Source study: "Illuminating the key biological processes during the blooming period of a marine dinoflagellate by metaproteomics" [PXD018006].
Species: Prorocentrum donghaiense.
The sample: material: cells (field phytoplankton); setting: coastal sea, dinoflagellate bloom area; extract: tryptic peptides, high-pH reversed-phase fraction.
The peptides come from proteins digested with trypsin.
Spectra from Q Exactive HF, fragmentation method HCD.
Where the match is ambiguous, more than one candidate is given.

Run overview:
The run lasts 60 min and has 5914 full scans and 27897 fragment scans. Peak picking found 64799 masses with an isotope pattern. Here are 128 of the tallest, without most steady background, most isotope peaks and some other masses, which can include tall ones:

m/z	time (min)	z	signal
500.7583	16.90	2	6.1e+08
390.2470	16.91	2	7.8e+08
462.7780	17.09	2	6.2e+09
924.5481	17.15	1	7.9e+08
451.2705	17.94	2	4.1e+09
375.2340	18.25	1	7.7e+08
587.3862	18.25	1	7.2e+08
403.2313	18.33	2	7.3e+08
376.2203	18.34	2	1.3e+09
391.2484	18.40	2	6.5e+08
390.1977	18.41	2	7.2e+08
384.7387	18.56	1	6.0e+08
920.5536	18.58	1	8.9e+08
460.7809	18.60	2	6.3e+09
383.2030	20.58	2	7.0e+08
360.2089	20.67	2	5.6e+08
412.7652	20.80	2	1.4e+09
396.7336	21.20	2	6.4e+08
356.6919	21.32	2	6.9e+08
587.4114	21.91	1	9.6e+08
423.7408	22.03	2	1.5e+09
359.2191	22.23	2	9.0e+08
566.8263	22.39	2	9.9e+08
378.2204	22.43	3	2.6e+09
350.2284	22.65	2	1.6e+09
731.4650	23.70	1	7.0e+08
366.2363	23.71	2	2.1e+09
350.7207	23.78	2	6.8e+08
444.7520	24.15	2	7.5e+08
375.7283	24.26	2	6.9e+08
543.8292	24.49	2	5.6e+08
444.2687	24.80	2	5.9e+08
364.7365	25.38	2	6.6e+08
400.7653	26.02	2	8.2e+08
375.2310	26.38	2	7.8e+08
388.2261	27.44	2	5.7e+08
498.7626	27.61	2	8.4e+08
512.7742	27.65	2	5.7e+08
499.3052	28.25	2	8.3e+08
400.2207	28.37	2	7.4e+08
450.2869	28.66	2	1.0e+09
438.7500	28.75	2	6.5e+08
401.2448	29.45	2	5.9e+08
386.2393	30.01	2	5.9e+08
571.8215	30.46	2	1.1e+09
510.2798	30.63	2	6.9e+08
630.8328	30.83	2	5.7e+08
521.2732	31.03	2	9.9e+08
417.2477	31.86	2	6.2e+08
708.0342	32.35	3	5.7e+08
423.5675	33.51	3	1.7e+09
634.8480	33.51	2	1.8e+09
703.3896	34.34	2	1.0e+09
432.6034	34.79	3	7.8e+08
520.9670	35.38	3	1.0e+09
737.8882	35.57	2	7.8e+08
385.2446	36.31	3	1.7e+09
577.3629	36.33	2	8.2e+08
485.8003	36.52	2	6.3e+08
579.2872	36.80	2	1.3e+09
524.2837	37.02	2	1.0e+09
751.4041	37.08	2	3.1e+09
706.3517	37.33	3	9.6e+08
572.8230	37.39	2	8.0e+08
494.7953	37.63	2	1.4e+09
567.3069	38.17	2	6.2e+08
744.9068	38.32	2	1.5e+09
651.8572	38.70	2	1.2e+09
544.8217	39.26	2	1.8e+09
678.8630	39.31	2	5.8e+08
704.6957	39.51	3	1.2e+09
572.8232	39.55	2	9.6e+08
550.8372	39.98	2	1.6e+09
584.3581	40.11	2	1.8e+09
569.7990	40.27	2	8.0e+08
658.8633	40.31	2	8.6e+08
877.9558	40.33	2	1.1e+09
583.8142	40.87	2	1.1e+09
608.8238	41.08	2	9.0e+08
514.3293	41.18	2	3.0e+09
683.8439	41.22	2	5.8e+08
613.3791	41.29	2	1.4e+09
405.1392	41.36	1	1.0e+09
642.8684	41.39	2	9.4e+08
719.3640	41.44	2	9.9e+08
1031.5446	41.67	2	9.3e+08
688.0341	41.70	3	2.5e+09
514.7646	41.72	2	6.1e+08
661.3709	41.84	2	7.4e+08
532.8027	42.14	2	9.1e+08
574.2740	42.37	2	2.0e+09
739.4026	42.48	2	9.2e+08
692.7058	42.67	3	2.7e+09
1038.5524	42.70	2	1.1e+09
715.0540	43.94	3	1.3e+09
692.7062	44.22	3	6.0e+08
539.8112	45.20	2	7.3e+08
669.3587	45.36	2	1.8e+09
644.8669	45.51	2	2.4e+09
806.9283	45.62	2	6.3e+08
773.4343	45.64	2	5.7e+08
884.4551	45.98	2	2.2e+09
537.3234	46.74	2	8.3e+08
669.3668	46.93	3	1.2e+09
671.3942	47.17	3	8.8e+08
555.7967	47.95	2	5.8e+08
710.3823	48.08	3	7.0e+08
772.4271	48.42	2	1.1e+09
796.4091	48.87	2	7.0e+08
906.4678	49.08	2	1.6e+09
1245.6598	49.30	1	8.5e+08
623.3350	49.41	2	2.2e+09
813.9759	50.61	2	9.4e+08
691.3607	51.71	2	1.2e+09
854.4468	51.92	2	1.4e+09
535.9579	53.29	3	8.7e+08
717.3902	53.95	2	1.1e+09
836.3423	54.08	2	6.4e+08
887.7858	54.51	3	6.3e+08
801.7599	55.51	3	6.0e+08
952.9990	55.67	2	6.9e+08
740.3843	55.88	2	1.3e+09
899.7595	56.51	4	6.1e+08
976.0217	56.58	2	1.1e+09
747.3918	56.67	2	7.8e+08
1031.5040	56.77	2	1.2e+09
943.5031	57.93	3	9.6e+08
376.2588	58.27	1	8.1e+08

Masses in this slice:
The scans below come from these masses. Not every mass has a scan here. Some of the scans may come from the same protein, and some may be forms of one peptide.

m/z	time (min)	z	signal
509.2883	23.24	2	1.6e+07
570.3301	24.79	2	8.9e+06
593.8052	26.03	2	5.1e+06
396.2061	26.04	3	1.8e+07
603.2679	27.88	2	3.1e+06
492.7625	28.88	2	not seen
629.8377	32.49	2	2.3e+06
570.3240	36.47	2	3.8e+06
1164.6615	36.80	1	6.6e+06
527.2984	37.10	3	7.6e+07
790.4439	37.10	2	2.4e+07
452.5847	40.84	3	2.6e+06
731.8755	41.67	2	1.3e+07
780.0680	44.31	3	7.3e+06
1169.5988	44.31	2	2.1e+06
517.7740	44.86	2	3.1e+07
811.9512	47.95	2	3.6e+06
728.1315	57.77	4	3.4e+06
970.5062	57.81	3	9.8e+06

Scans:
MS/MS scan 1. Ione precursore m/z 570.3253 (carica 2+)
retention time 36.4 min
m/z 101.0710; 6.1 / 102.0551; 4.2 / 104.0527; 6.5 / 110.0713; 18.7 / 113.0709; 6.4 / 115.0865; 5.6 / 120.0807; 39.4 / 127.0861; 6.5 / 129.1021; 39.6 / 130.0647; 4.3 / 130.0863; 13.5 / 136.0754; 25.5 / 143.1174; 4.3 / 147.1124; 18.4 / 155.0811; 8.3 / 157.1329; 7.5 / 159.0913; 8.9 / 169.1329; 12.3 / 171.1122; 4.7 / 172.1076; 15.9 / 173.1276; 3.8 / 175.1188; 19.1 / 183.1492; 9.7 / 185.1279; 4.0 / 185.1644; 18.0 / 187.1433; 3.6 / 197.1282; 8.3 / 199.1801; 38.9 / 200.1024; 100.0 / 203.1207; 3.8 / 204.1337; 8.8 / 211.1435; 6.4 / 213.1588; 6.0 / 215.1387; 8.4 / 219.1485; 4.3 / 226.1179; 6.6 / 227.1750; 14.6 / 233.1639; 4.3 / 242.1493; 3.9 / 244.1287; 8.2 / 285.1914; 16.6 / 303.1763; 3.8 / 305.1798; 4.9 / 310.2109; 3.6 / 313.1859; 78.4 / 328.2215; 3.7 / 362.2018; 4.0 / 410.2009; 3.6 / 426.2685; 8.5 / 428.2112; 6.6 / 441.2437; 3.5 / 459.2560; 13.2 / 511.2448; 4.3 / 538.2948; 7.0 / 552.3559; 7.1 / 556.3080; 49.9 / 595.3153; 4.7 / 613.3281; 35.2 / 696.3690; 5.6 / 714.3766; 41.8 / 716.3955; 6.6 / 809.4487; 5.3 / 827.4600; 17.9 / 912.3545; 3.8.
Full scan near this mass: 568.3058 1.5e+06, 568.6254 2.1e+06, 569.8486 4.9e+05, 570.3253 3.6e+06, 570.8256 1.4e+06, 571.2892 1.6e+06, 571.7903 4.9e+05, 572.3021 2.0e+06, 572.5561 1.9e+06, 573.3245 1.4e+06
Peak identities:
147.1124 y1
204.1337 y2
305.1798 y3
362.2018 y4
459.2560 y5
556.3080 y6
613.3281 y7
714.3766 y8
827.4600 y9
200.1024 b2
313.1859 b3
426.2685 b4
129.1021 y1-H2O
130.0863 y1-NH3
441.2437 y5-H2O
538.2948 y6-H2O
595.3153 y7-H2O
696.3690 y8-H2O
809.4487 y9-H2O
172.1076 a2
285.1914 a3
127.0861 int GP-CO
155.0811 int GP
185.1644 int VL-CO
187.1433 int LT-CO
197.1282 int LT-H2O
199.1801 int LL-CO
213.1588 int VL
215.1387 int LT
227.1750 int LL
310.2109 int LLT-H2O
328.2215 int LLT
410.2009 int PPGTG
Matches:
#1 (+43.01)-GVLLTGPPGTGK [0.90]

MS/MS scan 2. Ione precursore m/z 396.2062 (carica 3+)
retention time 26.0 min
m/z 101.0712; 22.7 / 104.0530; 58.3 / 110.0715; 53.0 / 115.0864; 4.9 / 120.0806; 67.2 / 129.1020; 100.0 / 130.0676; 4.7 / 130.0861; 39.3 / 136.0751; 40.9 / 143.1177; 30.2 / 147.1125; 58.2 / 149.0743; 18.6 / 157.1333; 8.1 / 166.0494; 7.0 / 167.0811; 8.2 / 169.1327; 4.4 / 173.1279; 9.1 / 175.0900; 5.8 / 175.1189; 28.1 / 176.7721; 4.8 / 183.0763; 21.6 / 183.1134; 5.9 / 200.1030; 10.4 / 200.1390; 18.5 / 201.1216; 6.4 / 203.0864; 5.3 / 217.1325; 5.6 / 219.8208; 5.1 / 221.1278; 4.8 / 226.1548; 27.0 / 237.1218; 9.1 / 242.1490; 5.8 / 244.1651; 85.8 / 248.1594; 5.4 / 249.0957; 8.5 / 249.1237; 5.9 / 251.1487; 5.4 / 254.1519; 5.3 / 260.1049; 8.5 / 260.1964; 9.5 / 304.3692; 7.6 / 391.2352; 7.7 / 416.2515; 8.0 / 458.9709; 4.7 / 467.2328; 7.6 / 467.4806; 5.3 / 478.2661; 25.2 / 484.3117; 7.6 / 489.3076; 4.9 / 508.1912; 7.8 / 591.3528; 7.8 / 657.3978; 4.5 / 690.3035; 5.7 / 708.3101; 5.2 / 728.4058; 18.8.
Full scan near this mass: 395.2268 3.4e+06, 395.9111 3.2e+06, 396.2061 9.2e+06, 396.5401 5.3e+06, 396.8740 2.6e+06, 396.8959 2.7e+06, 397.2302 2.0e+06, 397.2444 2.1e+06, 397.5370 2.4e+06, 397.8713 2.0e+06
Peak identities:
147.1125 y1
244.1651 y2
391.2352 y3
478.2661 y4
591.3528 y5
728.4058 y6
200.1030 b2
129.1020 y1-H2O
130.0861 y1-NH3
226.1548 y2-H2O
183.0763 b2-NH3
173.1279 int IS-CO
183.1134 int IS-H2O
201.1216 int IS
251.1487 int HI
260.1049 int QM
101.0712 Imm-Q
104.0530 Imm-M
110.0715 Imm-H
120.0806 Imm-F
Matches:
#1 AQMQHISFPK [0.99]

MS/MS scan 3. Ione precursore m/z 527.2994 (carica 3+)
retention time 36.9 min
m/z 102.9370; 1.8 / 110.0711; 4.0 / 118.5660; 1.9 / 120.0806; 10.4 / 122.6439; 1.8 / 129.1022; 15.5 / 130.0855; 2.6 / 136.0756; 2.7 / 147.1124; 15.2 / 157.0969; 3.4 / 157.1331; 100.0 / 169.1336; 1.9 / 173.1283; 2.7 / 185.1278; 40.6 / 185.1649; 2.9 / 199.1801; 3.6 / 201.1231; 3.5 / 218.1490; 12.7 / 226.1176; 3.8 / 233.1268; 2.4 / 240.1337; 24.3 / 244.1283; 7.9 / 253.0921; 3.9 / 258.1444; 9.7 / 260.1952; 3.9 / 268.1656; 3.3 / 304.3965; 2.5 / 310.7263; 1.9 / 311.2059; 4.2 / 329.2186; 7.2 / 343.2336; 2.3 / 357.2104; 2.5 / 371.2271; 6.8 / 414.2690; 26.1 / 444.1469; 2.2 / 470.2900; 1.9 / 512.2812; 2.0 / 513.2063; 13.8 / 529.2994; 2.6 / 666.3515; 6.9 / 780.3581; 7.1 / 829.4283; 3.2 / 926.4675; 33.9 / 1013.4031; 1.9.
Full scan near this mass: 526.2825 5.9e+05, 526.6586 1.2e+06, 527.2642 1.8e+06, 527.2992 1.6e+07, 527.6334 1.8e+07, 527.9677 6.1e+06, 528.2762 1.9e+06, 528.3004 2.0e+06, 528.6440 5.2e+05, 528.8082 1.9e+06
Peak identities:
147.1124 y1
218.1490 y2
414.2690 y4
529.2994 y5
666.3515 y6
926.4675 y8
185.1278 b2
129.1022 y1-H2O
130.0855 y1-NH3
201.1231 y2-NH3
157.1331 a2
157.0969 int VG
226.1176 int VGS-H2O
240.1337 int GSL-H2O
244.1283 int VGS
253.0921 int HD
258.1444 int GSL
268.1656 int PVA
357.2104 int LVGS
371.2271 int GSLL
513.2063 int PYHD
110.0711 Imm-H
136.0756 Imm-Y
Matches:
#1 ALVGSLLPYHDPVAK [0.50]
#2 AIVGSLLPYHDPVAK [0.50]
The I/L forms fit the peaks equally well.

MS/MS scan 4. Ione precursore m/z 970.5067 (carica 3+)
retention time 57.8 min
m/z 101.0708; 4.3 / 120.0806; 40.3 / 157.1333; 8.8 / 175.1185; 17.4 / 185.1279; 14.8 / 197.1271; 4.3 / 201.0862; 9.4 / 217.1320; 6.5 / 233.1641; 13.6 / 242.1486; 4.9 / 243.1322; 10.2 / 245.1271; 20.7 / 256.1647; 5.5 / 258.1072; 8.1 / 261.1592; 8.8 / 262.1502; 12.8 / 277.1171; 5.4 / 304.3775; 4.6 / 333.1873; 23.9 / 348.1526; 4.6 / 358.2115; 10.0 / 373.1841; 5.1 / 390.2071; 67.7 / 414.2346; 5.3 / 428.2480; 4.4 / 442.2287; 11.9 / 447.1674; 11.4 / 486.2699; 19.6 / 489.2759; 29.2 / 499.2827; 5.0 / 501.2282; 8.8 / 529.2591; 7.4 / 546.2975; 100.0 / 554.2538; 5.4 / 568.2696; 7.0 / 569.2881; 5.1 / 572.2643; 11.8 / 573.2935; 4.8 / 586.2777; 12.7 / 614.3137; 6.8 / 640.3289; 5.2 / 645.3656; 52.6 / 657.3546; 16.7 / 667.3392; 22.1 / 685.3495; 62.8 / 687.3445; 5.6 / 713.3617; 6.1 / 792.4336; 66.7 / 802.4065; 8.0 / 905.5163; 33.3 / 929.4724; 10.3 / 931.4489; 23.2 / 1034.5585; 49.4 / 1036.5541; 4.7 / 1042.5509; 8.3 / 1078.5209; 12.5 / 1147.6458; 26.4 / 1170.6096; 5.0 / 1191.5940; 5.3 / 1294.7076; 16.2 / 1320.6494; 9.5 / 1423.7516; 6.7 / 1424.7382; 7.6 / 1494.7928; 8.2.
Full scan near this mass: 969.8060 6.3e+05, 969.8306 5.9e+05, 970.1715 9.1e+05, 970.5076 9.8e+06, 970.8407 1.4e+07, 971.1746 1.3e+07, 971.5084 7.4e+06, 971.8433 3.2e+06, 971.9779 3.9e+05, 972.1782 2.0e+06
Peak identities:
175.1185 y1
262.1502 y2
333.1873 y3
390.2071 y4
489.2759 y5
546.2975 y6
645.3656 y7
792.4336 y8
905.5163 y9
1034.5585 y10
1147.6458 y11
1294.7076 y12
1423.7516 y13
1494.7928 y14
185.1279 b2
256.1647 b3
442.2287 b5
529.2591 b6
586.2777 b7
685.3495 b8
929.4724 b10
1042.5509 b11
1170.6096 b12
373.1841 y4-NH3
568.2696 b7-H2O
667.3392 b8-H2O
157.1333 a2
414.2346 a5
657.3546 a8
197.1271 int VP
201.0862 int AE
217.1320 int PF-CO
233.1641 int FI-CO
242.1486 int IQ
243.1322 int IE
245.1271 int PF
258.1072 int AGE
261.1592 int FI
277.1171 int EF
348.1526 int AEF
358.2115 int PFI
486.2699 int PFIQ
101.0708 Imm-Q
120.0806 Imm-F
Matches:
#1 ALAGESGVPFIQSSAAEFIELFVGVGASR [0.99]

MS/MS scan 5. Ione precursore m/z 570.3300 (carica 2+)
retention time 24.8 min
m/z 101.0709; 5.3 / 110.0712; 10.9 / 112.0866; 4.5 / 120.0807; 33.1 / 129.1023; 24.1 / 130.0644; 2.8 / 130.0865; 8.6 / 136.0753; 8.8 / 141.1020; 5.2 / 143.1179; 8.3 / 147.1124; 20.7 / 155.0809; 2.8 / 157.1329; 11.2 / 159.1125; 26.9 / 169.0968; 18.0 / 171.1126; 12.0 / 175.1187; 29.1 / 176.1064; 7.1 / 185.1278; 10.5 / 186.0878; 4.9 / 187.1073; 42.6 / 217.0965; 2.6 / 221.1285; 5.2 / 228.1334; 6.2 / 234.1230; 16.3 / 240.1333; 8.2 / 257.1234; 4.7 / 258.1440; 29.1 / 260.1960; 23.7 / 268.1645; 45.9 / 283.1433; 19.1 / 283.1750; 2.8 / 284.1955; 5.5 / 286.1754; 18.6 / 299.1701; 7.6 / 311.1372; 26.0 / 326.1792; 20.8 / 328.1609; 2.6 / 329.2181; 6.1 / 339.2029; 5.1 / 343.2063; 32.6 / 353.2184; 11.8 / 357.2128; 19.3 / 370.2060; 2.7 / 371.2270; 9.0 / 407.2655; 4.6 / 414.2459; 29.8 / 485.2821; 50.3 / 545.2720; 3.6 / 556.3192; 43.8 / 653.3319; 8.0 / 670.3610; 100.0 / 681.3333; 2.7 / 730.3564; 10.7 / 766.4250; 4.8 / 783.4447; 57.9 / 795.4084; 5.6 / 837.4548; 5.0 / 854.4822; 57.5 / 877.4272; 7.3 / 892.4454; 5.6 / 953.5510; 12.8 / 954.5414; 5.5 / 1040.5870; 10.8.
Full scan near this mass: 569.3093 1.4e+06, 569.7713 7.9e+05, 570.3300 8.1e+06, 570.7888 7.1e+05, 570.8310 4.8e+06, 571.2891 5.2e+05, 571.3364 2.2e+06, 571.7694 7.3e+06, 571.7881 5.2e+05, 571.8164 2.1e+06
Peak identities: no assignments
Matches: unassigned

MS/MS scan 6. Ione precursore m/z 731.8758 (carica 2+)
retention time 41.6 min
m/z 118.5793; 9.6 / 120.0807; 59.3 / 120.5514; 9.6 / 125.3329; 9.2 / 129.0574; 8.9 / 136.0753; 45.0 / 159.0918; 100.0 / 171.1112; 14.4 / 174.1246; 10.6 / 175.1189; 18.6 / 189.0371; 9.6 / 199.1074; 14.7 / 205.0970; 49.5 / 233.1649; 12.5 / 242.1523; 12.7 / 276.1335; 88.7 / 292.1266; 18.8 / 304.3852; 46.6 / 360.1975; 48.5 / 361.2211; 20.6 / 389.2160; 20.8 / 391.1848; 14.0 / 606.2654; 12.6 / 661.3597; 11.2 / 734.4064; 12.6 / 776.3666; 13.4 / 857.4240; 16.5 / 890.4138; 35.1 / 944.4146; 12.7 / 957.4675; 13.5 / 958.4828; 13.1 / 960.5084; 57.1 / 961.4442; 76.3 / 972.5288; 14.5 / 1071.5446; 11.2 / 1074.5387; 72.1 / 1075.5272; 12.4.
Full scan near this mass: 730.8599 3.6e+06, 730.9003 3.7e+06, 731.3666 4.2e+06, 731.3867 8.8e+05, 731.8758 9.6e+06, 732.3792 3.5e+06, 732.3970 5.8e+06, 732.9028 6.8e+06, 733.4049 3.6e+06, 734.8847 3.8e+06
Peak identities:
175.1189 y1
360.1975 y4
606.2654 y6
776.3666 y8
890.4138 y9
961.4442 y10
1074.5387 y11
205.0970 b2
276.1335 b3
389.2160 b4
944.4146 y10-NH3
361.2211 a4
171.1112 int GI
120.0807 Imm-F
Matches:
#1 FGAILANGIMDAGGR [0.99]

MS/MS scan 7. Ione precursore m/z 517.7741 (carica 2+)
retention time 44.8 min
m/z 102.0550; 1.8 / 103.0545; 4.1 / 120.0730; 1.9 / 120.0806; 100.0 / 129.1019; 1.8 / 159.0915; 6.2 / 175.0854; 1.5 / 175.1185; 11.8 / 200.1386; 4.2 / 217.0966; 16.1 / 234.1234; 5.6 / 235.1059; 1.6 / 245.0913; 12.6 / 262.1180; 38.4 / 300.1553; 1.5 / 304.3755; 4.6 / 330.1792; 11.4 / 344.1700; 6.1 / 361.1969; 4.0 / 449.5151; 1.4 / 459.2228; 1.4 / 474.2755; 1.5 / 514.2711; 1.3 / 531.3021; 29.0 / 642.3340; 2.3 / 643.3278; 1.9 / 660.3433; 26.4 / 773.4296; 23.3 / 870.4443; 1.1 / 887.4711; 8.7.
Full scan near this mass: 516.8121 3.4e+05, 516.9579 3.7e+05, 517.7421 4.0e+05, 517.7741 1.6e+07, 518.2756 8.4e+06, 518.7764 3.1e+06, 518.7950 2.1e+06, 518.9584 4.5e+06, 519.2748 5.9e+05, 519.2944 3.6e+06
Peak identities:
175.1185 y1
361.1969 y2
531.3021 y4
660.3433 y5
773.4296 y6
887.4711 y7
262.1180 b2
344.1700 y2-NH3
514.2711 y4-NH3
642.3340 y5-H2O
870.4443 y7-NH3
245.0913 b2-NH3
234.1234 a2
300.1553 int IEG
102.0550 Imm-E
120.0806 Imm-F
159.0915 Imm-W
Matches:
#1 FNIEGIWR [0.99]

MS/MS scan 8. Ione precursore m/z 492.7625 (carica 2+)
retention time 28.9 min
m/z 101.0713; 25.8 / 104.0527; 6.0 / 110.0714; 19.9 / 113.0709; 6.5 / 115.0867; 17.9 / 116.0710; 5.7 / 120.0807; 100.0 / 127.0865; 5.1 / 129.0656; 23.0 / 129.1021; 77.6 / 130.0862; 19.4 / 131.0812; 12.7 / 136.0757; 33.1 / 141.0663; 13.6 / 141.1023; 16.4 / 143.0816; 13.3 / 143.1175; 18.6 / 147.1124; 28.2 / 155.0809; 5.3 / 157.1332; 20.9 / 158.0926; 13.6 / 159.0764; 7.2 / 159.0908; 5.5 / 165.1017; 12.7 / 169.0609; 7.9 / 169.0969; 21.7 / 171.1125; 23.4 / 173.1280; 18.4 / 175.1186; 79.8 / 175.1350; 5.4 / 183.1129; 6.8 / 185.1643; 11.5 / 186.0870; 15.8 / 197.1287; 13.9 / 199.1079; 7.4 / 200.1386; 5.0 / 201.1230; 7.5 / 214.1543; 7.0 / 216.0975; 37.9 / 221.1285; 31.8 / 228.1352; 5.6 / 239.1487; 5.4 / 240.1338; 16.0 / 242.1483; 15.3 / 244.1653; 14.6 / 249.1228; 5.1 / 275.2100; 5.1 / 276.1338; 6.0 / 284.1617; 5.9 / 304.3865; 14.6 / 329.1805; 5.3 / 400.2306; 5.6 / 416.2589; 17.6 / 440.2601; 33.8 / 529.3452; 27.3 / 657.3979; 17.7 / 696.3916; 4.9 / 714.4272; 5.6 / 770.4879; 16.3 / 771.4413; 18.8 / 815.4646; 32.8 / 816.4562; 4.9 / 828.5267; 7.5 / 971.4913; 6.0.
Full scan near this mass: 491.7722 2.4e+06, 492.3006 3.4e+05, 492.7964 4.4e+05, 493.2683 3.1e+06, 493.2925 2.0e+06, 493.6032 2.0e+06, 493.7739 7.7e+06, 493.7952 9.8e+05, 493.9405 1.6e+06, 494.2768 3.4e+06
Peak identities: no assignments
Matches: not identified

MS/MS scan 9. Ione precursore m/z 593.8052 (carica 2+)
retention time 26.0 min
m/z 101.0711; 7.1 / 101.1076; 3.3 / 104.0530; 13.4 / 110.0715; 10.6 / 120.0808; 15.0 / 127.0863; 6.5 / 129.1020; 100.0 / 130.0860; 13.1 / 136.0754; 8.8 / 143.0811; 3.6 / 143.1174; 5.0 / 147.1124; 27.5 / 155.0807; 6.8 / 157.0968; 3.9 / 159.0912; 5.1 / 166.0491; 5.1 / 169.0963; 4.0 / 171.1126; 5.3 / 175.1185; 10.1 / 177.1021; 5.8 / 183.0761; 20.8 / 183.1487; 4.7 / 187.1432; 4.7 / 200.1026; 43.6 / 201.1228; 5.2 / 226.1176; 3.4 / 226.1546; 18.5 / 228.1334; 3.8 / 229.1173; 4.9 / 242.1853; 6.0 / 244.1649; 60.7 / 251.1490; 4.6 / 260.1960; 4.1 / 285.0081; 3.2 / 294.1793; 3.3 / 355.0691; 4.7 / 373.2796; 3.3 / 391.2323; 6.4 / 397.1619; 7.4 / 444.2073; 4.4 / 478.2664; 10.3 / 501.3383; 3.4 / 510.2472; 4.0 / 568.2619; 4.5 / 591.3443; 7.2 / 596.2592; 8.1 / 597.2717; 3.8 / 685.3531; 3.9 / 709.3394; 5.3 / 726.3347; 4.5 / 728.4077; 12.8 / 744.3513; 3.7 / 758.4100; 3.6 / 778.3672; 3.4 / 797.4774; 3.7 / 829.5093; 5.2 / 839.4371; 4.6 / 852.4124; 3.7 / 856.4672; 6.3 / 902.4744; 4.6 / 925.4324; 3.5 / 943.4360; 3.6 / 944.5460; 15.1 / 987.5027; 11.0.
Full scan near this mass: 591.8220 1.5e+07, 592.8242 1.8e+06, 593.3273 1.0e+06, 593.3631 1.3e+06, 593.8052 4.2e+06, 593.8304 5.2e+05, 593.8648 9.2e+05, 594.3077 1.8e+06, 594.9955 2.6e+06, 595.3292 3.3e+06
The same neutral mass as scan 2, at another charge and at about the same time. Shared peaks include scan 2's b2, y1, y2, y3, y4, y5 and y6.
Peak identities:
147.1124 y1
244.1649 y2
391.2323 y3
478.2664 y4
591.3443 y5
728.4077 y6
856.4672 y7
987.5027 y8
200.1026 b2
596.2592 b5
709.3394 b6
943.4360 b8
129.1020 y1-H2O
130.0860 y1-NH3
226.1546 y2-H2O
839.4371 y7-NH3
183.0761 b2-NH3
778.3672 b7-H2O
925.4324 b8-H2O
568.2619 a5
201.1228 int IS
251.1490 int HI
397.1619 int MQH
510.2472 int MQHI
101.0711 Imm-Q
101.1076 Imm-K
104.0530 Imm-M
110.0715 Imm-H
120.0808 Imm-F
Matches:
#1 AQMQHISFPK [0.99]

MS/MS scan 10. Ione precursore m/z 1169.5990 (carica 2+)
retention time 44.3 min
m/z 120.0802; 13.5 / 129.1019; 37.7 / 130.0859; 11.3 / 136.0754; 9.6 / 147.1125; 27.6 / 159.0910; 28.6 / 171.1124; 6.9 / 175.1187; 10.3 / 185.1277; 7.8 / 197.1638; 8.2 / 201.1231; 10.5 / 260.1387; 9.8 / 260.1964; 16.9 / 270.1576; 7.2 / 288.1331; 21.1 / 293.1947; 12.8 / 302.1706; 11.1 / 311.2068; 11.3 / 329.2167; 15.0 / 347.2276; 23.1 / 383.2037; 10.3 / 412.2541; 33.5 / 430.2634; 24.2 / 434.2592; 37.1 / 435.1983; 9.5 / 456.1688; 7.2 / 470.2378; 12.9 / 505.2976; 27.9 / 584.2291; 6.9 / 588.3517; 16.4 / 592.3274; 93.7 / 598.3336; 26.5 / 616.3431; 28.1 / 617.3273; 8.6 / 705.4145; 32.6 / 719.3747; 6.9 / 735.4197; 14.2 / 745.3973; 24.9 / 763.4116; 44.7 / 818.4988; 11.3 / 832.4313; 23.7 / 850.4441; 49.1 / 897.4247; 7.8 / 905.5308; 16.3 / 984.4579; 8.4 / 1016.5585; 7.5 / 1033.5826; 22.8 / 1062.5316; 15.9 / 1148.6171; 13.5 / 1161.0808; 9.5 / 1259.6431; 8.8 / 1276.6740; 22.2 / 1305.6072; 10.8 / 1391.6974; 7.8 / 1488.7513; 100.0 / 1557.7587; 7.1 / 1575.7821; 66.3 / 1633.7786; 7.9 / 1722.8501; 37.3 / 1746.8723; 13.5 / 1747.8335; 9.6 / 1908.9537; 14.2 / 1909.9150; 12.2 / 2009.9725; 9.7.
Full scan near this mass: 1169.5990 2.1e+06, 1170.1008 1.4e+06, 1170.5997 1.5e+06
Peak identities:
147.1125 y1
260.1964 y2
347.2276 y3
434.2592 y4
505.2976 y5
592.3274 y6
705.4145 y7
818.4988 y8
905.5308 y9
1033.5826 y10
1148.6171 y11
1276.6740 y12
1391.6974 y13
1488.7513 y14
1575.7821 y15
1722.8501 y16
2009.9725 y18
329.2167 b3
430.2634 b4
616.3431 b5
763.4116 b6
850.4441 b7
1062.5316 b9
1305.6072 b11
1633.7786 b14
1746.8723 b15
129.1019 y1-H2O
130.0859 y1-NH3
1016.5585 y10-NH3
1259.6431 y12-NH3
1557.7587 y15-H2O
311.2068 b3-H2O
412.2541 b4-H2O
598.3336 b5-H2O
745.3973 b6-H2O
832.4313 b7-H2O
588.3517 a5
735.4197 a6
1161.0808 parent-NH3++
201.1231 int SL
260.1387 int TW-CO
288.1331 int TW
302.1706 int SLT
435.1983 int TWF
456.1688 int PDQD
584.2291 int PDQDQ
120.0802 Imm-F
159.0910 Imm-W
Matches:
#1 KSLTWFSPDQDQSLISASSLK [0.99]

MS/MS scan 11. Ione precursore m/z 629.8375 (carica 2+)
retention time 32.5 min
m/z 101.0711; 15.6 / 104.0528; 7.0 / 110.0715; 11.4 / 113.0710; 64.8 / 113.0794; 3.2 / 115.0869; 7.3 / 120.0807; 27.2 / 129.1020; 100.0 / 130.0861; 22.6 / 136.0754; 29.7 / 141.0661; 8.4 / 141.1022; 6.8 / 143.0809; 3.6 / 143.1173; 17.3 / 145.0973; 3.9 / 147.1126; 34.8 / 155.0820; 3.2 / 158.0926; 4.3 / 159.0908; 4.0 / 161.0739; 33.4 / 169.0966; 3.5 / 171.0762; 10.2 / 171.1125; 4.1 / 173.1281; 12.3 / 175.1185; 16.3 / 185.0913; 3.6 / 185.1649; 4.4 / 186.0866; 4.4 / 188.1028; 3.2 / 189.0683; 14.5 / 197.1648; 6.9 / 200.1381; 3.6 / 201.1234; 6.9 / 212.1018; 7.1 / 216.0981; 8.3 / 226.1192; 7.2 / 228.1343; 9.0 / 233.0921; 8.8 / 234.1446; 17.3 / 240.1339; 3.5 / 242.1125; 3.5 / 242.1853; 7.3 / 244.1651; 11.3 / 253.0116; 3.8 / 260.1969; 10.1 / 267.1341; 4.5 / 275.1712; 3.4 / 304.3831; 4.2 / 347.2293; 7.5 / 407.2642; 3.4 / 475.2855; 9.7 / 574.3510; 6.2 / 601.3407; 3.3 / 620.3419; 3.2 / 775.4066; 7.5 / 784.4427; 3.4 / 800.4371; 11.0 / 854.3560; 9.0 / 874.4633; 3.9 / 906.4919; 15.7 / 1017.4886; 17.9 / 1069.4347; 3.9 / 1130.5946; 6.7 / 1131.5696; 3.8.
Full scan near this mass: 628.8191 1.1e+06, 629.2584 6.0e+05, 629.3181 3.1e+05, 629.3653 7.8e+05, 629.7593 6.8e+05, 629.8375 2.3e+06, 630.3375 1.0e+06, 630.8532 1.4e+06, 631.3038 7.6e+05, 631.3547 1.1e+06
Peak identities:
147.1126 y1
260.1969 y2
407.2642 y3
1017.4886 y9
242.1853 b2
129.1020 y1-H2O
130.0861 y1-NH3
120.0807 Imm-F
136.0754 Imm-Y
Matches:
#1 KLSDASYSFLK [0.75]
#2 something unlisted [0.25]

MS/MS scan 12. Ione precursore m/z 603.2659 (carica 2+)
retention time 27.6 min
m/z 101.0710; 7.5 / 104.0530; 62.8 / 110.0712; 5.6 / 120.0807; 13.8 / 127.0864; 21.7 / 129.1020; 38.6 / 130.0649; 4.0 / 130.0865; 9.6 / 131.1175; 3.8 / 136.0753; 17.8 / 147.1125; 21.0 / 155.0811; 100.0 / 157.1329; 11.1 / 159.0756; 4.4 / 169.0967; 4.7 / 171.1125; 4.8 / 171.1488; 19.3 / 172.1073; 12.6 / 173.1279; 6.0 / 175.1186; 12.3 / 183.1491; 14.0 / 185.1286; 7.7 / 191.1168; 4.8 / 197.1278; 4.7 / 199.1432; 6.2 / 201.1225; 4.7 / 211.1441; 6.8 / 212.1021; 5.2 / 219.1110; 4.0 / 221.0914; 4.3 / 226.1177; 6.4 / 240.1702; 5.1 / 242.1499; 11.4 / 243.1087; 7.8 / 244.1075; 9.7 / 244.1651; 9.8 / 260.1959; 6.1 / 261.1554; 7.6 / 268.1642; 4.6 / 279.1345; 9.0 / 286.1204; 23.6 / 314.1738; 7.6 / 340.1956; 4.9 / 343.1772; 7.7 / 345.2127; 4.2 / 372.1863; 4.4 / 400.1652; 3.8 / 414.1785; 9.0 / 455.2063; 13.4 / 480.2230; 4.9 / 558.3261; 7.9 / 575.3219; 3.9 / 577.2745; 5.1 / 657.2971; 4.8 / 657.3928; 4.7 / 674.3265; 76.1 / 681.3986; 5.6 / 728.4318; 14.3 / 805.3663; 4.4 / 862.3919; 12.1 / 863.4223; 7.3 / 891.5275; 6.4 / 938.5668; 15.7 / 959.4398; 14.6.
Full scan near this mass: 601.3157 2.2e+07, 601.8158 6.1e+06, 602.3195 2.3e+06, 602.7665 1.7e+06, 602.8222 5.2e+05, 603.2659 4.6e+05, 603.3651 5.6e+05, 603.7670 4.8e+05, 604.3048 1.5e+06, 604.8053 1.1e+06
Peak identities:
147.1125 y1
261.1554 y2
577.2745 y5
674.3265 y6
805.3663 y7
862.3919 y8
959.4398 y9
480.2230 y9++
400.1652 b5
129.1020 y1-H2O
130.0865 y1-NH3
372.1863 y3-NH3
657.2971 y6-NH3
286.1204 int GMP
414.1785 int PGMQ
101.0710 Imm-Q
104.0530 Imm-M
Matches:
#1 GGMPGMPGMQNK with an M+1 precursor [0.99]

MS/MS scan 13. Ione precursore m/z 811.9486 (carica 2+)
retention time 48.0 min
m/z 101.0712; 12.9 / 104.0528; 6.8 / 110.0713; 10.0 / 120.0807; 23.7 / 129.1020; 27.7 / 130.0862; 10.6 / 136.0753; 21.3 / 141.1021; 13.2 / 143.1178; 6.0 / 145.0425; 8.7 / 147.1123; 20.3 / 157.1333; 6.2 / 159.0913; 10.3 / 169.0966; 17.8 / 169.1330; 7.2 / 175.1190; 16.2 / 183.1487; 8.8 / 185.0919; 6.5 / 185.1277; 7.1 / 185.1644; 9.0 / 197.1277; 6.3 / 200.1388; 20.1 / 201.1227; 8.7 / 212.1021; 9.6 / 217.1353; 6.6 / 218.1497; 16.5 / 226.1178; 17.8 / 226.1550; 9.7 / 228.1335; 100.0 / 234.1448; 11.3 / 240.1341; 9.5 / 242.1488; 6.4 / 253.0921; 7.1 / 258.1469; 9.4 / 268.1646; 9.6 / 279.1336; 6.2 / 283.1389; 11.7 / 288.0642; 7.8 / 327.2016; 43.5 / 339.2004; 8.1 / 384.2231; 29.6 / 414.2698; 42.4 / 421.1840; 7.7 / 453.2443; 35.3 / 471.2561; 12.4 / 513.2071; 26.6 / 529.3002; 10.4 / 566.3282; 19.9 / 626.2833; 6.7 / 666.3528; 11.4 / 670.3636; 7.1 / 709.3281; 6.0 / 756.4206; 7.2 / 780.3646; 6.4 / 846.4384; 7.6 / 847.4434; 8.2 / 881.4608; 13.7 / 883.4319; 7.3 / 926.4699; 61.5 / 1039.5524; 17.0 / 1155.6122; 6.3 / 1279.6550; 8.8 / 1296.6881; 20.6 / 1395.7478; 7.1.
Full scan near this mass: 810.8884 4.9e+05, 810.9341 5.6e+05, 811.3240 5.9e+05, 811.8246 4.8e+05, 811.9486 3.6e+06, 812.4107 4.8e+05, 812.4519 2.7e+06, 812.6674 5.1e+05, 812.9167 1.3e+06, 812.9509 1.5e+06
Peak identities:
147.1123 y1
218.1497 y2
414.2698 y4
529.3002 y5
666.3528 y6
926.4699 y8
1039.5524 y9
1296.6881 y12
1395.7478 y13
228.1335 b2
327.2016 b3
384.2231 b4
471.2561 b5
129.1020 y1-H2O
130.0862 y1-NH3
201.1227 y2-NH3
1279.6550 y12-NH3
453.2443 b5-H2O
566.3282 b6-H2O
200.1388 a2
169.1330 int PV-CO
197.1277 int PV
253.0921 int HD
268.1646 int PVA
513.2071 int PYHD
709.3281 int PYHDPV
110.0713 Imm-H
136.0753 Imm-Y
Matches:
#1 (+43.01)-AIVGSLLPYHDPVAK [0.45]
#2 (+43.01)-ALVGSLLPYHDPVAK [0.45]
The I/L forms fit the peaks equally well.

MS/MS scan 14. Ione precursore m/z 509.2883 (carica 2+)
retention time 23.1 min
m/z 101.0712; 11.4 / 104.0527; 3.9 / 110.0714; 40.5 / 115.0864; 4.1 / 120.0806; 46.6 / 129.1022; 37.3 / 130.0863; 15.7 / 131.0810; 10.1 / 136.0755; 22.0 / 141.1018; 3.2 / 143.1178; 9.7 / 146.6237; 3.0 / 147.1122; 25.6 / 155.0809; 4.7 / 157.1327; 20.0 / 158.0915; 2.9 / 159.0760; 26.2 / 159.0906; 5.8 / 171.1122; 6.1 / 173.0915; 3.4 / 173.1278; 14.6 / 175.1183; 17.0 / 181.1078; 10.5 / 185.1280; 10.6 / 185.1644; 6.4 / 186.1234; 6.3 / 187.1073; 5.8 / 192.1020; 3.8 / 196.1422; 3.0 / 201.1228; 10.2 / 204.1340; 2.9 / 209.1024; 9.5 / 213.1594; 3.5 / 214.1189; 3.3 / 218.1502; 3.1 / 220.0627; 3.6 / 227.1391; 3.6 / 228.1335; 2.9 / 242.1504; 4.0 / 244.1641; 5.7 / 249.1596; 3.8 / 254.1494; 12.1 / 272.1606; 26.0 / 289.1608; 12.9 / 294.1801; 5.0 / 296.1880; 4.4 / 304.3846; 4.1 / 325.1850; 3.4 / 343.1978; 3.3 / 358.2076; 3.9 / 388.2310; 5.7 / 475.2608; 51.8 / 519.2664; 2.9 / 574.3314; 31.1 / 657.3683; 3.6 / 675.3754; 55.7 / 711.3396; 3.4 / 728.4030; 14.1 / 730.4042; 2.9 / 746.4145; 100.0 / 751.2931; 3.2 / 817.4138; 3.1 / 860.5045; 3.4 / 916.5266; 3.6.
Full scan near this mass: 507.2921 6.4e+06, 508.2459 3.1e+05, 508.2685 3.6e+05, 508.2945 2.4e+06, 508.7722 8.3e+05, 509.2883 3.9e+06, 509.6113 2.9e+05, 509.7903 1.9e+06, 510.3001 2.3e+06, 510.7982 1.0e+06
Peak identities:
175.1183 y1
289.1608 y3
388.2310 y4
475.2608 y5
574.3314 y6
675.3754 y7
746.4145 y8
916.5266 y10
159.0760 b2
272.1606 b3
343.1978 b4
158.0915 y1-NH3
657.3683 y7-H2O
728.4030 y8-H2O
254.1494 b3-H2O
325.1850 b4-H2O
131.0810 a2
244.1641 a3
143.1178 int GI-CO
155.0809 int AT-H2O
157.1327 int IA-CO
171.1122 int GI
173.0915 int AT
173.1278 int TV-CO
185.1280 int IA
187.1073 int VS
201.1228 int TV
214.1189 int VGG
242.1504 int GIA
Matches:
#1 TGIATVSVGGR [0.99]

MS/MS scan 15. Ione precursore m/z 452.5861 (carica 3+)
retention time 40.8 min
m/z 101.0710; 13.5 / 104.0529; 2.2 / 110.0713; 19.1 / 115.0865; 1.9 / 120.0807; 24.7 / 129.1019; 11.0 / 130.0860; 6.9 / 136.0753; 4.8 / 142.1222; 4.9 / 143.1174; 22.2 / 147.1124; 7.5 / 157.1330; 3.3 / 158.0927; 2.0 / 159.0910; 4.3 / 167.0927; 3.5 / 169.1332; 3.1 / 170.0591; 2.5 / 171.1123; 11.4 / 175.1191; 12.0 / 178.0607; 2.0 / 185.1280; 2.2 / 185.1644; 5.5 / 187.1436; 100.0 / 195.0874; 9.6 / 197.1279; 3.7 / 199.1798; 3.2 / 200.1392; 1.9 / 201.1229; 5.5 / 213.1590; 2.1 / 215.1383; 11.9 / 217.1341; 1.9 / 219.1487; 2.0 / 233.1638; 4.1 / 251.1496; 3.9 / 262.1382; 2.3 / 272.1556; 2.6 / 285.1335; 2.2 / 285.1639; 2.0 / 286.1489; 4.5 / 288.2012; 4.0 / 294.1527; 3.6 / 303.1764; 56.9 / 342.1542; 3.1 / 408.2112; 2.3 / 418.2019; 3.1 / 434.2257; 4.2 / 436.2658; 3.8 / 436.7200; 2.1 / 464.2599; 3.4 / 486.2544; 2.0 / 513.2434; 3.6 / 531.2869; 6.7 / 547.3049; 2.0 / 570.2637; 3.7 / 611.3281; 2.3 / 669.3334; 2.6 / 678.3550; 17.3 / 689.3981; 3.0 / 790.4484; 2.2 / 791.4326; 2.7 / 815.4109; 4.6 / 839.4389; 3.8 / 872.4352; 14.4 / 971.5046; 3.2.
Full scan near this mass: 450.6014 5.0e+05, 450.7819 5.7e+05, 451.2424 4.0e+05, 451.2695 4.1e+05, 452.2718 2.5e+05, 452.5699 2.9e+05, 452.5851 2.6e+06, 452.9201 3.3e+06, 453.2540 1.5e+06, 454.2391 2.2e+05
Peak identities:
175.1191 y1
303.1764 y2
418.2019 y3
531.2869 y4
678.3550 y5
815.4109 y6
408.2112 y6++
872.4352 y7
436.7200 y7++
971.5046 y8
486.2544 y8++
215.1383 b2
272.1556 b3
158.0927 y1-NH3
285.1639 y2-H2O
286.1489 y2-NH3
197.1279 b2-H2O
187.1436 a2
143.1174 int LG-CO
167.0927 int GH-CO
171.1123 int LG
185.1644 int LV-CO
195.0874 int GH
213.1590 int LV
285.1335 int HF
294.1527 int VGH
342.1542 int GHF
513.2434 int HFLD
101.0710 Imm-Q
110.0713 Imm-H
120.0807 Imm-F
Matches:
#1 TLGLVGHFLDQR [0.99]

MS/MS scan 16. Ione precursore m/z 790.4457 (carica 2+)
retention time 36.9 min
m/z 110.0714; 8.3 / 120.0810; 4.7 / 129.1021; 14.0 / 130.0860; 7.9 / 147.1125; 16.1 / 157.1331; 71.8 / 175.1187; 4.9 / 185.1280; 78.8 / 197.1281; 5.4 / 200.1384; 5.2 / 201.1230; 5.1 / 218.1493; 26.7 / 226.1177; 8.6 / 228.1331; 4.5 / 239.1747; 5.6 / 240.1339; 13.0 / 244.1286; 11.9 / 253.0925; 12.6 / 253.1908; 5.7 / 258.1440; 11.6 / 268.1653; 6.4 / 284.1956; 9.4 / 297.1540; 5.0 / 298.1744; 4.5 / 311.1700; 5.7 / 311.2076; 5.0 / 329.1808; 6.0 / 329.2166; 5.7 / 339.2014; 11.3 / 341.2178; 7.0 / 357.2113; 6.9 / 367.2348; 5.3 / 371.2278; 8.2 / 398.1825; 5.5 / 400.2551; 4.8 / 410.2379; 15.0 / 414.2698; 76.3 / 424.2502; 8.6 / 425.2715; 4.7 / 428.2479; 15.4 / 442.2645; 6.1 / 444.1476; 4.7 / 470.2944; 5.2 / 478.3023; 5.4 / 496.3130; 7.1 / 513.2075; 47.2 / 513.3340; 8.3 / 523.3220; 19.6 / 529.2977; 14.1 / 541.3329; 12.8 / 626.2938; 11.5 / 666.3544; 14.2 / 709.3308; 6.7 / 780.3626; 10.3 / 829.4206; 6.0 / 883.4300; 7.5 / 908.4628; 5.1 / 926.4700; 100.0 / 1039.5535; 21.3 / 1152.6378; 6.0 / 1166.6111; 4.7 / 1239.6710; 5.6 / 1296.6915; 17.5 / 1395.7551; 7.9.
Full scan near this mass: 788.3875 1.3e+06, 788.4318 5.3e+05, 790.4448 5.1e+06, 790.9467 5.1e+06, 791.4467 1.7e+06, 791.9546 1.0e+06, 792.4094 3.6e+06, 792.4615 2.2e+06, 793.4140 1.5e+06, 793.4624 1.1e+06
Peak identities:
147.1125 y1
218.1493 y2
414.2698 y4
529.2977 y5
666.3544 y6
829.4206 y7
926.4700 y8
1039.5535 y9
1152.6378 y10
1239.6710 y11
1296.6915 y12
1395.7551 y13
185.1280 b2
284.1956 b3
341.2178 b4
428.2479 b5
541.3329 b6
1166.6111 b11
129.1021 y1-H2O
130.0860 y1-NH3
200.1384 y2-H2O
201.1230 y2-NH3
908.4628 y8-H2O
410.2379 b5-H2O
523.3220 b6-H2O
157.1331 a2
400.2551 a5
513.3340 a6
197.1281 int PV
226.1177 int VGS-H2O
240.1339 int GSL-H2O
244.1286 int VGS
253.0925 int HD
258.1440 int GSL
268.1653 int PVA
357.2113 int LVGS
371.2278 int GSLL
398.1825 int PYH
513.2075 int PYHD
709.3308 int PYHDPV
110.0714 Imm-H
Matches:
#1 ALVGSLLPYHDPVAK [0.50]
#2 AIVGSLLPYHDPVAK [0.50]
The I/L forms fit the peaks equally well.

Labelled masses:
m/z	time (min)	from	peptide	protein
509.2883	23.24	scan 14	TGIATVSVGGR	AAA+ ATPase domain-containing protein (A0ABN9T4C9)
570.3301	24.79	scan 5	unknown	-
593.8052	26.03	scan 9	AQMQHISFPK	26S proteasome non-ATPase regulatory subunit 1 homolog (A0ABN9PTM5)
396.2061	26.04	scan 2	AQMQHISFPK	26S proteasome non-ATPase regulatory subunit 1 homolog (A0ABN9PTM5)
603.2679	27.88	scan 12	GGMPGMPGMQNK with an M+1 precursor	AAA+ ATPase domain-containing protein (A0ABN9T4C9)
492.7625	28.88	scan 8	unknown	-
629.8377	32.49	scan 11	KLSDASYSFLK (uncertain)	-
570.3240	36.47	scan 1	(+43.01)-GVLLTGPPGTGK	AAA+ ATPase domain-containing protein (A0ABN9T4C9)
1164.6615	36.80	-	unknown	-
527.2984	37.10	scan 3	ALVGSLLPYHDPVAK (I or L uncertain)	AAA+ ATPase domain-containing protein (A0ABN9T4C9)
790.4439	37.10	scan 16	ALVGSLLPYHDPVAK (I or L uncertain)	AAA+ ATPase domain-containing protein (A0ABN9T4C9)
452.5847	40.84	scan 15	TLGLVGHFLDQR	ATP citrate synthase (A0ABN9TF19)
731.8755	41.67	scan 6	FGAILANGIMDAGGR	26S proteasome non-ATPase regulatory subunit 1 homolog (A0ABN9PTM5)
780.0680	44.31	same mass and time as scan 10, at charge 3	KSLTWFSPDQDQSLISASSLK	a variant or close relative of AAA+ ATPase domain-containing protein (A0ABN9T4C9)
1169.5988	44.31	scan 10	KSLTWFSPDQDQSLISASSLK	a variant or close relative of AAA+ ATPase domain-containing protein (A0ABN9T4C9)
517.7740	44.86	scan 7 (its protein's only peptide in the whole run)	FNIEGIWR	Uncharacterized protein (A0ABN9TDS1) (rests on one peptide)
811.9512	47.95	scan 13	(+43.01)-AIVGSLLPYHDPVAK (I or L uncertain)	AAA+ ATPase domain-containing protein (A0ABN9T4C9)
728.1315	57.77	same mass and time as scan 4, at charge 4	ALAGESGVPFIQSSAAEFIELFVGVGASR	AAA+ ATPase domain-containing protein (A0ABN9T4C9)
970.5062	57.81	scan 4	ALAGESGVPFIQSSAAEFIELFVGVGASR	AAA+ ATPase domain-containing protein (A0ABN9T4C9)

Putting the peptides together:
- Scans 1, 3, 4, 10, 12, 13, 14 and 16: 7 peptides of AAA+ ATPase domain-containing protein (PCOR1329_LOCUS35452, A0ABN9T4C9, Prorocentrum cordatum) or of its close relatives.
- Scans 2, 6 and 9: 2 peptides of 26S proteasome non-ATPase regulatory subunit 1 homolog (PCOR1329_LOCUS5850, A0ABN9PTM5, Prorocentrum cordatum). These scans cover residues 752-766 and 1017-1026 of its 1087 residues.